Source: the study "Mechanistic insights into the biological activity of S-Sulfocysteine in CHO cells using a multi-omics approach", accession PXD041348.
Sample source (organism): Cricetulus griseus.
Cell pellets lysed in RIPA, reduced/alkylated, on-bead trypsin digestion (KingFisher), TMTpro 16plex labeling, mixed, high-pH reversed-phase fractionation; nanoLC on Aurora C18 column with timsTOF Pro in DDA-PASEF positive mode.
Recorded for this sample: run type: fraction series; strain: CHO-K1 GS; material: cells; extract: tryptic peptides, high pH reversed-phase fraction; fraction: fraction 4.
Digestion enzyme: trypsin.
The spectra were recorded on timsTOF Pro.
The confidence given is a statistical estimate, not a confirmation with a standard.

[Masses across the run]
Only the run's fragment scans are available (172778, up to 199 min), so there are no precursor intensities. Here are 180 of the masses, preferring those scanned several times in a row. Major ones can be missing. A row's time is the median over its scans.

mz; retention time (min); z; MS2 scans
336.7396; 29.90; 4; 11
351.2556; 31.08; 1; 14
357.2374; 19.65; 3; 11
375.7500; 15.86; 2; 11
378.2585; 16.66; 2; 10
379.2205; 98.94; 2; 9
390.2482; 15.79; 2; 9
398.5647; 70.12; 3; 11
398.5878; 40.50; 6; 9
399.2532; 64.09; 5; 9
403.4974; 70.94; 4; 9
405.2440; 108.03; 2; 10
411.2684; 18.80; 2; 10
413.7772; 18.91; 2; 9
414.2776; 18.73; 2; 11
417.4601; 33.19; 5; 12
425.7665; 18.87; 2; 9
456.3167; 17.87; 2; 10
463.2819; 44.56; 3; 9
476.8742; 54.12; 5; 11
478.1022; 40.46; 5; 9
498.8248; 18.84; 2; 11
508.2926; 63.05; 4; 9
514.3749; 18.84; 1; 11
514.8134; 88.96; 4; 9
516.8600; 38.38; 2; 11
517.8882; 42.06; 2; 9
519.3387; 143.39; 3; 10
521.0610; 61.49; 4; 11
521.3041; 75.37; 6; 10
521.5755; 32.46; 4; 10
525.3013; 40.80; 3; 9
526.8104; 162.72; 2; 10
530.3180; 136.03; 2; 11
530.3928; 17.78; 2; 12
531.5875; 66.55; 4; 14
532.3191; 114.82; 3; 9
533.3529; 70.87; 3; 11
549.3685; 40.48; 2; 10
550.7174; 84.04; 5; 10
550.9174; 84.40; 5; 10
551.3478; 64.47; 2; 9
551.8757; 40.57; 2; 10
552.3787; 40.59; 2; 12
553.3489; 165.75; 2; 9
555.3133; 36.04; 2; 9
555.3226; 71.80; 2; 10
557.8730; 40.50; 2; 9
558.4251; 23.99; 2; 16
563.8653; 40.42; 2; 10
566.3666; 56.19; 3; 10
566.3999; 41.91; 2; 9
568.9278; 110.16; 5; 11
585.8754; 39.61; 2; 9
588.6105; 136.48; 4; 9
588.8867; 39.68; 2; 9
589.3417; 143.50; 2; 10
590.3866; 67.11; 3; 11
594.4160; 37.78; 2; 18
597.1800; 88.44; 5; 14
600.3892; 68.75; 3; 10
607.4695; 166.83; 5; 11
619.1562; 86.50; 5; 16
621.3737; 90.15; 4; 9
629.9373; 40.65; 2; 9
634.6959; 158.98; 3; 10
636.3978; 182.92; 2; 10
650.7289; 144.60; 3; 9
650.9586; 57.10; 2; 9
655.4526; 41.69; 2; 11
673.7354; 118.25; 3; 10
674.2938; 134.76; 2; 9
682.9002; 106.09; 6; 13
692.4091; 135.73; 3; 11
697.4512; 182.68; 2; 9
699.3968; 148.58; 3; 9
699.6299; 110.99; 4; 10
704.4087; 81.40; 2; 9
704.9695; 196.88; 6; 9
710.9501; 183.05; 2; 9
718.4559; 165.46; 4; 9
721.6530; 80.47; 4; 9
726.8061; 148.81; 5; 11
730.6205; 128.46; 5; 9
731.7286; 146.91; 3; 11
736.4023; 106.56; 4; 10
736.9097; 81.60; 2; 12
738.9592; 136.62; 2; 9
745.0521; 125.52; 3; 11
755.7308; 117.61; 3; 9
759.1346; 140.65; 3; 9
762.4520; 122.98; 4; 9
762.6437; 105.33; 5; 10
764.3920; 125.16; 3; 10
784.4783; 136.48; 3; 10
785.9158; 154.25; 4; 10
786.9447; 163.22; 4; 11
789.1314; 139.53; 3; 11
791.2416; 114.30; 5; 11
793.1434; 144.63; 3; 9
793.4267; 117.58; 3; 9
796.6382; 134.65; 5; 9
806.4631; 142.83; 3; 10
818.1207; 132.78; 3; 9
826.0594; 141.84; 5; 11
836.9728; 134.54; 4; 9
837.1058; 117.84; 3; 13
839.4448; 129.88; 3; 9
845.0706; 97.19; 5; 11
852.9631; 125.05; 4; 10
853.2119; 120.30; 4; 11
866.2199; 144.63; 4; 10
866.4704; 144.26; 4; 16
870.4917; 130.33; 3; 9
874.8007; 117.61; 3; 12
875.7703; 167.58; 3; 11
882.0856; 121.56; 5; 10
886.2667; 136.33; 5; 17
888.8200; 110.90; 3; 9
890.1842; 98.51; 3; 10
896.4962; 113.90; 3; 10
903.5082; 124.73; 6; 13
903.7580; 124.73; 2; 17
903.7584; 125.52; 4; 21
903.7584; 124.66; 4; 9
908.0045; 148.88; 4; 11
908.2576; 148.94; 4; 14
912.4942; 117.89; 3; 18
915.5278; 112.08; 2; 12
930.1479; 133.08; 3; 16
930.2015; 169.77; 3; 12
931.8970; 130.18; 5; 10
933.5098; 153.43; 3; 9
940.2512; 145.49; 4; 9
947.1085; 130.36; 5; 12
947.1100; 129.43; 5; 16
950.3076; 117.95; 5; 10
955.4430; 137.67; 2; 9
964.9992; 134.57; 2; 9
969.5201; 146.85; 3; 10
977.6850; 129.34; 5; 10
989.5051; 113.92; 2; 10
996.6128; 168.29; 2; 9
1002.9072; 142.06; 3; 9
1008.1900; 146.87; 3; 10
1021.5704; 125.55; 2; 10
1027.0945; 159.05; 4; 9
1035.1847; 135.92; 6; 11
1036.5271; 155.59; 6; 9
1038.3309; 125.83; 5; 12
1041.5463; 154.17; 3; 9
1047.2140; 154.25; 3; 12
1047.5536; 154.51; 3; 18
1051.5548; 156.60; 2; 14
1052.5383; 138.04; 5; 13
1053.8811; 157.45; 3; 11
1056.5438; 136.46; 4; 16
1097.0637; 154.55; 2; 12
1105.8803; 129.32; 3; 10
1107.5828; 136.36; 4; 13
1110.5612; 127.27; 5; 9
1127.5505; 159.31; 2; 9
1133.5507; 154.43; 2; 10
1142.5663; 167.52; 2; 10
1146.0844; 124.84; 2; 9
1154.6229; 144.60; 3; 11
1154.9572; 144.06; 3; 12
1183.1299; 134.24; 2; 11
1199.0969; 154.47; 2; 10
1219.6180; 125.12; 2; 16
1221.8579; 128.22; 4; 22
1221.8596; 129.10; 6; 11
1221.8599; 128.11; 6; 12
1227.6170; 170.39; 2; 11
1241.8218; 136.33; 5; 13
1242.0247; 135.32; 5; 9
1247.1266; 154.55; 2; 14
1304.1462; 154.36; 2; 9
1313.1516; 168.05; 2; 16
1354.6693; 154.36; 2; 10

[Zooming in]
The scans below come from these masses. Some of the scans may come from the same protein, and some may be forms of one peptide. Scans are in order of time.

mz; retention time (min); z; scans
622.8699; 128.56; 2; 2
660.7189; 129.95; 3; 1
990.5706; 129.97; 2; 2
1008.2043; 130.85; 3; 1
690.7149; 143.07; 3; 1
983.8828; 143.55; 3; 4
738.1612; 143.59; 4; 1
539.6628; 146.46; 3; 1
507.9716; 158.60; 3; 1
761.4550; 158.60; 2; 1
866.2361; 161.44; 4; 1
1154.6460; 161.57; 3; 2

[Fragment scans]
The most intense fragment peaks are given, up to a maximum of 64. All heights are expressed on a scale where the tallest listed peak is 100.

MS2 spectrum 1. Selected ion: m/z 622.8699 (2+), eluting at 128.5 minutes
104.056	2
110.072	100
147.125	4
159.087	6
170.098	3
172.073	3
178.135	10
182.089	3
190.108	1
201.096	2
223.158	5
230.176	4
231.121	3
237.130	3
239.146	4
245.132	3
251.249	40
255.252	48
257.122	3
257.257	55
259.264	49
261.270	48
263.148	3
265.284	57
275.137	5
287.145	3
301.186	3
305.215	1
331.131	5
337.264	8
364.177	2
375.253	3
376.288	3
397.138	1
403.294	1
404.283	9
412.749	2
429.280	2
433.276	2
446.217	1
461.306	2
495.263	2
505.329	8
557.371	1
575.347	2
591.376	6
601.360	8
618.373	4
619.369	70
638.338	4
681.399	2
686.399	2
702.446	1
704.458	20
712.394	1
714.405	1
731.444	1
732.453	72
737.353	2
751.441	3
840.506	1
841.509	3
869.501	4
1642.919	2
Possible identities: {"(+304.21)-VTNLHLML": 0.85, "something unlisted": 0.15}
Protein: General vesicular transport factor p115 (Uso1, A0A8C2M263)
Identified fragments:
  110.07 imm(H)
  245.13 y2-H2O
  305.22 whole tag
  376.29 a1
  404.28 b1
  505.33 b2
  591.38 a3
  601.36 b3-H2O
  619.37 b3
  704.46 a4
  732.45 b4
  869.50 b5

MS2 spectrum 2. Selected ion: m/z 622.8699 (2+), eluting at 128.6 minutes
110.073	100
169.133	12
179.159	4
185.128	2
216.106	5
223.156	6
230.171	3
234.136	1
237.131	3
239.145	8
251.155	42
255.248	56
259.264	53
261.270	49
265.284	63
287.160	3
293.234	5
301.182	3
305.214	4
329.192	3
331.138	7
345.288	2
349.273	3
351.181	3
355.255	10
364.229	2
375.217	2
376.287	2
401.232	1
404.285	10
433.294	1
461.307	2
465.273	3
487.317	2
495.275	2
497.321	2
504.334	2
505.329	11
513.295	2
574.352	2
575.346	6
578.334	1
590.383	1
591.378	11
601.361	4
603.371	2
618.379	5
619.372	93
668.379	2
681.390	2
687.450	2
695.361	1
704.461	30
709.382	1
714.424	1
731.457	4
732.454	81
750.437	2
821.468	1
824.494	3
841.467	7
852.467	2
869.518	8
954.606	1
The same precursor as scan 1 and at about the same time. Shared peaks include that scan's b1, b2, b3, b4 and b5.
Possible identities: {"(+304.21)-VTNLHLML": 0.90}
Protein: General vesicular transport factor p115 (Uso1, A0A8C2M263)
Identified fragments:
  110.07 imm(H)
  305.21 whole tag
  376.29 a1
  404.29 b1
  487.32 b2-H2O
  495.28 y4-H2O
  505.33 b2
  513.30 y4
  591.38 a3
  601.36 b3-H2O
  619.37 b3
  704.46 a4
  732.45 b4
  841.47 y7
  869.52 b5

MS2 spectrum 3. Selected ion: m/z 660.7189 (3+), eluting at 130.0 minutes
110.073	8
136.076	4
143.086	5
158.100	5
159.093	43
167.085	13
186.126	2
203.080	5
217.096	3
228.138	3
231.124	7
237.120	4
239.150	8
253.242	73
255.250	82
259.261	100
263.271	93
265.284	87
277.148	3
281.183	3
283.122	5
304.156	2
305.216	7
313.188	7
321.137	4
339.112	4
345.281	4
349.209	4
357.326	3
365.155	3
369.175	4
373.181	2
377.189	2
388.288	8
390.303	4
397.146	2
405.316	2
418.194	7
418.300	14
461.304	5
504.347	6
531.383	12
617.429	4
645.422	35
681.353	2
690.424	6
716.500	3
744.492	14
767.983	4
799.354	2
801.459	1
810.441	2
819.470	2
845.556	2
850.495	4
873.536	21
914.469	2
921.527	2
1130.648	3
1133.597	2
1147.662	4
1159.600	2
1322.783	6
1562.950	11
Possible identities: {"(+304.21)-ILNVEWAK(+304.21)PSTN": 0.99}
Protein: Eukaryotic translation initiation factor 3 subunit G (Eif3g, G3H6E1)
Identified fragments:
  159.09 imm(W)
  305.22 whole tag
  321.14 y3
  390.30 a1
  418.19 y4
  418.30 b1
  531.38 b2
  617.43 a3
  645.42 b3
  690.42 WAK(+304.21) internal
  716.50 a4
  744.49 b4
  819.47 EWAK(+304.21) internal
  850.50 y5
  873.54 b5
  921.53 y6
  1130.65 b7
  1562.95 b8

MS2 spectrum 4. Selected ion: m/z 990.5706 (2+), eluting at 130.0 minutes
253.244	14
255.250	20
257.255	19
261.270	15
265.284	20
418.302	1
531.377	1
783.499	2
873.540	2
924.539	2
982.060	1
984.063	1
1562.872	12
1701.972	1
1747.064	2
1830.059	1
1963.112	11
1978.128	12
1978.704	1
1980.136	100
The same neutral mass as scan 3, at another charge and at about the same time. Shared peaks include that scan's b1, b2 and b5.
Possible identities: {"(+304.21)-ILNVEWAK(+304.21)PSTN": 0.85, "something unlisted": 0.15}
Protein: Eukaryotic translation initiation factor 3 subunit G (Eif3g, G3H6E1)
Identified fragments:
  418.30 b1
  531.38 b2
  873.54 b5
  924.54 b11++
  982.06 precursor-NH3++
  1562.87 y11
  1747.06 b10
  1830.06 b11-H2O

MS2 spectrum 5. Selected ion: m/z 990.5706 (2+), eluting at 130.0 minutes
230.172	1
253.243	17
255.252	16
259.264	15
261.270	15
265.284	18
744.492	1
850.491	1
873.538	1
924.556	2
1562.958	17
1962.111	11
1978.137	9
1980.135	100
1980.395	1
The same neutral mass as scan 3, in a different charge state and at about the same time. Shared peaks include that scan's b4, b5, b8 and y5.
Possible identities: {"(+304.21)-ILNVEWAK(+304.21)PSTN": 0.90}
Protein: Eukaryotic translation initiation factor 3 subunit G (Eif3g, G3H6E1)
Identified fragments:
  744.49 b4
  850.49 y5
  873.54 b5
  924.56 b11++
  1562.96 b8
  1980.14 precursor

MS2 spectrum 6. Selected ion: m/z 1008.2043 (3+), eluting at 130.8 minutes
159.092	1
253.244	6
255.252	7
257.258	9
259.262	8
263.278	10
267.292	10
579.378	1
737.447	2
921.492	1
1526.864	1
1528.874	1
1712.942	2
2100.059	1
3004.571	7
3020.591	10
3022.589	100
Possible identities: {"(+304.21)-MK(+304.21)PWFEVADENSGWSAQK(+304.21)": 0.90}
Protein: General vesicular transport factor p115 (Uso1, A0A8C2M263)
Identified fragments:
  159.09 imm(W)
  579.38 y2
  737.45 y4
  921.49 b10++
  1526.86 b7
  1712.94 b9
  2100.06 b13
  3022.59 precursor

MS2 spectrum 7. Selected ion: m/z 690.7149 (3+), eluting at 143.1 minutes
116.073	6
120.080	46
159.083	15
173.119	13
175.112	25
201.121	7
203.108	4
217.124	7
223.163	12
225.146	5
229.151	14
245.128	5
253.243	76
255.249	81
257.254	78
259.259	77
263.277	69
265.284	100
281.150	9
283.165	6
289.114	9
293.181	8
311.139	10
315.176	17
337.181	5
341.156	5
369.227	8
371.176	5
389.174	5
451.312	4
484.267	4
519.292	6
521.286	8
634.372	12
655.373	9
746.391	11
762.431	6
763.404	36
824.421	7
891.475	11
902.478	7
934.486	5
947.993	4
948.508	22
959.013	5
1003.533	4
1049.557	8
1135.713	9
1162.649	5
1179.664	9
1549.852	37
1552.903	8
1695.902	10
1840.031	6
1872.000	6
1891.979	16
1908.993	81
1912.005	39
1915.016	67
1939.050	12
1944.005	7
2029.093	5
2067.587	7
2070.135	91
Possible identities: {"(+304.21)-TDLQELFRPFGSISR": 0.99}
Protein: Eukaryotic translation initiation factor 3 subunit G (Eif3g, G3H6E1)
Identified fragments:
  120.08 imm(F)
  245.13 y2-NH3
  519.29 y5
  521.29 b2
  634.37 b3
  746.39 y7-NH3
  762.43 b4
  763.40 y7
  824.42 y14-NH3++
  891.48 b5
  902.48 y8-NH3
  948.51 b14++
  1049.56 y9-NH3
  1162.65 y10-NH3
  1179.66 y10
  1549.85 y13
  1695.90 b12
  2070.14 precursor

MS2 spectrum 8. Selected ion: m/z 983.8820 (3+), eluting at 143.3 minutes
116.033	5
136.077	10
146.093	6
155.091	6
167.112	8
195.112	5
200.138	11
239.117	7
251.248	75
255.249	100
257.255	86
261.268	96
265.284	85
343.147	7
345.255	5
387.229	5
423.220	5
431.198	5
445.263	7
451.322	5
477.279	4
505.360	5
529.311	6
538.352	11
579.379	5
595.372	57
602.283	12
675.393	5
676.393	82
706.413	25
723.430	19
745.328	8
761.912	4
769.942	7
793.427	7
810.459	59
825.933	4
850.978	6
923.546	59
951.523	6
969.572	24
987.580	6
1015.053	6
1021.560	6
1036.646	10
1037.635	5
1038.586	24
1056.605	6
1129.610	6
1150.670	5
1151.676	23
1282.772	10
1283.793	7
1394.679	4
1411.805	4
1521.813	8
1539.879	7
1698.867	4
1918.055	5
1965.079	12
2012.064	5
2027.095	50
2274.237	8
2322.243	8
Possible identities: {"(+304.21)-SIGNPPVSLLQQC(+57.02)TNILSQGSK(+304.21)": 0.99}
Protein: General vesicular transport factor p115 (Uso1, A0A8C2M263)
Identified fragments:
  195.11 PP internal
  451.32 y1
  538.35 y2
  595.37 y3
  676.39 b4
  706.41 y4-NH3
  723.43 y4
  793.43 y5-NH3
  810.46 y5
  825.93 y12-NH3++
  923.55 y6
  969.57 b7
  1036.65 y7
  1038.59 b8-H2O
  1056.61 b8
  1150.67 y8
  1151.68 b9-H2O
  1282.77 b10
  1521.81 y11-H2O
  2027.10 b16
  2274.24 y18

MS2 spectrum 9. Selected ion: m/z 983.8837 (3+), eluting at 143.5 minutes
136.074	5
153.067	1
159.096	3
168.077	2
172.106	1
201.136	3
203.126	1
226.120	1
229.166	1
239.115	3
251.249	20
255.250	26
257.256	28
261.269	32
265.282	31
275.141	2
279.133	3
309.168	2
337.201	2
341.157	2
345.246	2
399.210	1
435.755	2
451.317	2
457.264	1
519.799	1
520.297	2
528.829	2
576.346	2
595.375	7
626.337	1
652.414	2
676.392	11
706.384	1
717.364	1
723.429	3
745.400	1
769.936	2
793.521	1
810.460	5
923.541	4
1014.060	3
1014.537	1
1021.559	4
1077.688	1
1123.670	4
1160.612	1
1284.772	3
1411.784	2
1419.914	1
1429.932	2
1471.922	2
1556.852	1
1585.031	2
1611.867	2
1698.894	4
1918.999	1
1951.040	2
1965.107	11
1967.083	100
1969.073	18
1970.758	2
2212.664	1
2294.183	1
The same precursor as scan 8 and at about the same time. Shared peaks include that scan's b4, y1, y3, y4, y5 and y6.
Possible identities: {"(+304.21)-SIGNPPVSLLQQC(+57.02)TNILSQGSK(+304.21)": 0.90}
Protein: General vesicular transport factor p115 (Uso1, A0A8C2M263)
Identified fragments:
  451.32 y1
  595.38 y3
  676.39 b4
  706.38 y10++
  723.43 y4
  810.46 y5
  923.54 y6
  1698.89 b13

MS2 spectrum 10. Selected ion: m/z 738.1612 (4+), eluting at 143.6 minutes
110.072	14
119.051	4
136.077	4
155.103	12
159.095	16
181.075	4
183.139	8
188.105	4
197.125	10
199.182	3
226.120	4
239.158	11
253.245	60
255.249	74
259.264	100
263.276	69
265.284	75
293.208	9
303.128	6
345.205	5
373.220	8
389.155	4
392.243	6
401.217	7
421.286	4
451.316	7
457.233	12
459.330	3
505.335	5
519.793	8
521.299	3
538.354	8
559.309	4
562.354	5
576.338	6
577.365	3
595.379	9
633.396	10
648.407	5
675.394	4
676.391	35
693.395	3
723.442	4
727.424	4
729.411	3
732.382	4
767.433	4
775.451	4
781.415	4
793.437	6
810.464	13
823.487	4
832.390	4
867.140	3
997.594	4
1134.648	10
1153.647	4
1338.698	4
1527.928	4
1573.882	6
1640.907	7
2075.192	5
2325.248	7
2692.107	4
The same neutral mass as scan 8, in a different charge state and at about the same time. The peaks in common include that scan's b4, y1, y2, y3, y4 and y5.
Possible identities: {"(+304.21)-SIGNPPVSLLQQC(+57.02)TNILSQGSK(+304.21)": 0.90}
Protein: General vesicular transport factor p115 (Uso1, A0A8C2M263)
Identified fragments:
  392.24 b1
  451.32 y1
  505.34 b2
  538.35 y2
  562.35 b3
  577.37 y3-H2O
  595.38 y3
  648.41 a4
  676.39 b4
  723.44 y4
  793.44 y5-NH3
  810.46 y5

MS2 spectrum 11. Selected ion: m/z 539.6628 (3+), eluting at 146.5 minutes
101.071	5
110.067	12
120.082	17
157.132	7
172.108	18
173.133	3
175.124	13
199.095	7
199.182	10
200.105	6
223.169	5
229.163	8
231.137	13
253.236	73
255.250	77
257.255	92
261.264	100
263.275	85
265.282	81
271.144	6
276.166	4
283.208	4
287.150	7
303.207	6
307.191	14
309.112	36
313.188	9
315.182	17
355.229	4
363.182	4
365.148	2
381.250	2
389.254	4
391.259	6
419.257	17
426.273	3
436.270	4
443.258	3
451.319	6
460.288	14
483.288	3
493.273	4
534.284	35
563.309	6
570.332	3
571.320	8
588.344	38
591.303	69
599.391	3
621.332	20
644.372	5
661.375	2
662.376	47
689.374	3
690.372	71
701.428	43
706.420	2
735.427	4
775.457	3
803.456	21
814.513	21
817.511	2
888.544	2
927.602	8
Possible identities: {"(+304.21)-NDGVLLLQALTR": 0.99}
Protein: General vesicular transport factor p115 (Uso1, A0A8C2M263)
Identified fragments:
  101.07 imm(Q)
  276.17 y2
  313.19 LQA internal
  389.25 y3
  391.26 a1
  419.26 b1
  426.27 LLQA internal
  443.26 y4-NH3
  460.29 y4
  534.28 b2
  563.31 a3
  570.33 y5-H2O
  571.32 y5-NH3
  588.34 y5
  591.30 b3
  662.38 a4
  690.37 b4
  701.43 y6
  775.46 a5
  803.46 b5
  814.51 y7
  927.60 y8

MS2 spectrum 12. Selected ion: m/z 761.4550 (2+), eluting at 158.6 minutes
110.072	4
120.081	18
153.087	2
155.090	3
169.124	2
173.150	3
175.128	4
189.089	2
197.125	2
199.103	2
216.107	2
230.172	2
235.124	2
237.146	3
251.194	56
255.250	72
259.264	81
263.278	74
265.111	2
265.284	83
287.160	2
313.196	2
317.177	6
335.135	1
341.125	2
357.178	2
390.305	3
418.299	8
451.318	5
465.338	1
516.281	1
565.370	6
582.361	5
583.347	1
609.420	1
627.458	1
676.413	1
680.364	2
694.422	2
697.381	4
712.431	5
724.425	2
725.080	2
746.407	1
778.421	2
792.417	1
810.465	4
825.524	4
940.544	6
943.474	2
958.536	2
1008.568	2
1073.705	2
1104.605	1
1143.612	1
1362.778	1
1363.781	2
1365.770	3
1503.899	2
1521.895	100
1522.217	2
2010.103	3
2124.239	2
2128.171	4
Possible identities: {"(+304.21)-LFFLDMK(+304.21)": 0.90}
Protein: long-chain-fatty-acid--CoA ligase (H671_1g2648, A0A061IIX3)
Identified fragments:
  120.08 imm(F)
  390.31 a1
  418.30 b1
  451.32 y1
  565.37 b2
  582.36 y2
  680.36 y3-NH3
  694.42 b3-H2O
  697.38 y3
  712.43 b3
  810.47 y4
  825.52 b4
  940.54 b5
  1104.61 y6
  1521.90 precursor

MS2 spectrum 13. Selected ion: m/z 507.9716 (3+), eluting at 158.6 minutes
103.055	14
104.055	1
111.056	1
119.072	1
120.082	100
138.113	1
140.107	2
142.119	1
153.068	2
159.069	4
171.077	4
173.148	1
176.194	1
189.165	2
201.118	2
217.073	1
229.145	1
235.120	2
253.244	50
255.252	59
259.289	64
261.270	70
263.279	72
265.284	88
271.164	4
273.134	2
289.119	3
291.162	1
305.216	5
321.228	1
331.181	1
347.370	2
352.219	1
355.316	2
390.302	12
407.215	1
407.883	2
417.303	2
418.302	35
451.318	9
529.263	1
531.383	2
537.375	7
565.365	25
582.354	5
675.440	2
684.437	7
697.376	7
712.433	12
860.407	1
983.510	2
Same neutral mass as scan 12, at another charge and at about the same time. Shared peaks include scan 12's b1, b2, b3, y1, y2 and y3.
Possible identities: {"(+304.21)-LFFLDMK(+304.21)": 0.99}
Protein: long-chain-fatty-acid--CoA ligase (H671_1g2648, A0A061IIX3)
Identified fragments:
  104.06 imm(M)
  120.08 imm(F)
  305.22 whole tag
  390.30 a1
  418.30 b1
  451.32 y1
  537.38 a2
  565.37 b2
  582.35 y2
  684.44 a3
  697.38 y3
  712.43 b3

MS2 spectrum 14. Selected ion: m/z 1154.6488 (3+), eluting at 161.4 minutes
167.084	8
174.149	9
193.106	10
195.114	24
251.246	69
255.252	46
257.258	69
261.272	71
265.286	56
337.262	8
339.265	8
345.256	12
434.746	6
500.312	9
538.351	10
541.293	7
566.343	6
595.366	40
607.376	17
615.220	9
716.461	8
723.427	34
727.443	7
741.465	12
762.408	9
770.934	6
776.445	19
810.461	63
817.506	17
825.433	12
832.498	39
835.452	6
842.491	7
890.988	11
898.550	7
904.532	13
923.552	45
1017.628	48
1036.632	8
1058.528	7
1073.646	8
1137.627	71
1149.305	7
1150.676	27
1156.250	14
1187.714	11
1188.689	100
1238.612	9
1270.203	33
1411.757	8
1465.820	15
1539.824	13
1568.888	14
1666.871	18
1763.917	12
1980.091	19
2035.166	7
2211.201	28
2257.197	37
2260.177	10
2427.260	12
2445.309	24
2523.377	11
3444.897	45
Relative to scan 9, this peptide measures about 512.30 Da heavier. Shared peaks include that scan's y3, y4, y5 and y6. Shifted by that mass: that scan's b4 to 1188.69 (b9 here), b13 to 2211.20 (b18 here).
Possible identities: {"(+304.21)-VQLATSIGNPPVSLLQQC(+57.02)TNILSQGSK(+304.21)": 0.99}
Protein: General vesicular transport factor p115 (Uso1, A0A8C2M263)
Identified fragments:
  195.11 PP internal
  538.35 y2
  595.37 y3
  716.46 b4
  723.43 y4
  810.46 y5
  817.51 b5
  825.43 y12-H2O++
  890.99 y13++
  904.53 b6
  923.55 y6
  1017.63 b7
  1036.63 y7
  1137.63 y18++
  1150.68 y8
  1188.69 b9
  1411.76 y10
  1465.82 y25++
  1539.82 y11
  1568.89 b13
  1763.92 y13-NH3
  2211.20 b18
  2257.20 y18-NH3
  2427.26 y20-H2O
  2445.31 y20

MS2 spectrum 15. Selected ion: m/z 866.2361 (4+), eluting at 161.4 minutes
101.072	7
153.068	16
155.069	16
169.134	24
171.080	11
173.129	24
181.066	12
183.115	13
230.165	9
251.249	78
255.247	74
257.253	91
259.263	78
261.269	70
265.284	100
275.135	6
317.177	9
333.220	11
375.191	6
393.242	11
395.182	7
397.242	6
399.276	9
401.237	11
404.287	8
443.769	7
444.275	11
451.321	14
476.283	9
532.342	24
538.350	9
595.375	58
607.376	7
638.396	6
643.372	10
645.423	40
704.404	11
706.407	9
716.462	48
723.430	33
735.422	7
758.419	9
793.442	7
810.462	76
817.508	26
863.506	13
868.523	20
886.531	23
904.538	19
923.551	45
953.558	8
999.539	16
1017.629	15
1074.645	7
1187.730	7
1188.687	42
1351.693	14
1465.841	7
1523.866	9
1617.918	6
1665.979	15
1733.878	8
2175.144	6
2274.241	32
Same neutral mass as scan 14, in a different charge state and at about the same time. Recurring here: scan 14's b6, b7, b9, y2, y3, y4, y5 and y6.
Possible identities: {"(+304.21)-VQLATSIGNPPVSLLQQC(+57.02)TNILSQGSK(+304.21)": 0.99}
Protein: General vesicular transport factor p115 (Uso1, A0A8C2M263)
Identified fragments:
  101.07 imm(Q)
  397.24 PVSL internal
  404.29 b1
  451.32 y1
  532.34 b2
  538.35 y2
  595.38 y3
  607.38 PPVSLL internal
  645.42 b3
  706.41 y4-NH3
  716.46 b4
  723.43 y4
  793.44 y5-NH3
  810.46 y5
  817.51 b5
  886.53 b6-H2O
  904.54 b6
  923.55 y6
  1017.63 b7
  1074.65 b8
  1188.69 b9
  2274.24 y18

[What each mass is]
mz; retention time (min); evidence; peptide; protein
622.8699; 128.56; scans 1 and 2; (+304.21)-VTNLHLML; Uso1
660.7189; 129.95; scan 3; (+304.21)-ILNVEWAK(+304.21)PSTN; Eif3g
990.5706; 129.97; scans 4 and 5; (+304.21)-ILNVEWAK(+304.21)PSTN; Eif3g
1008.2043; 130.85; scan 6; (+304.21)-MK(+304.21)PWFEVADENSGWSAQK(+304.21); Uso1
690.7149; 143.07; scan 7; (+304.21)-TDLQELFRPFGSISR; Eif3g
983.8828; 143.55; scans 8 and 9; (+304.21)-SIGNPPVSLLQQC(+57.02)TNILSQGSK(+304.21); Uso1
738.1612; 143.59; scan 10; (+304.21)-SIGNPPVSLLQQC(+57.02)TNILSQGSK(+304.21); Uso1
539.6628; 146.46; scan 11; (+304.21)-NDGVLLLQALTR; Uso1
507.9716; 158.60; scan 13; (+304.21)-LFFLDMK(+304.21); long-chain-fatty-acid--CoA ligase (A0A061IIX3)
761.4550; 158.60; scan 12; (+304.21)-LFFLDMK(+304.21); long-chain-fatty-acid--CoA ligase (A0A061IIX3)
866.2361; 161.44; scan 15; (+304.21)-VQLATSIGNPPVSLLQQC(+57.02)TNILSQGSK(+304.21); Uso1
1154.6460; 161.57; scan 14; (+304.21)-VQLATSIGNPPVSLLQQC(+57.02)TNILSQGSK(+304.21); Uso1

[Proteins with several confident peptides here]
- Scans 1, 2, 6, 8, 9, 10, 11, 14 and 15: 5 peptides of General vesicular transport factor p115 (Uso1, A0A8C2M263). These scans cover residues 184-195, 259-284 and 461-487 of its 959 residues.
- Scans 3, 4, 5 and 7: 2 peptides of Eukaryotic translation initiation factor 3 subunit G (Eif3g, G3H6E1). These scans cover residues 253-267 and 309-320 of its 320 residues.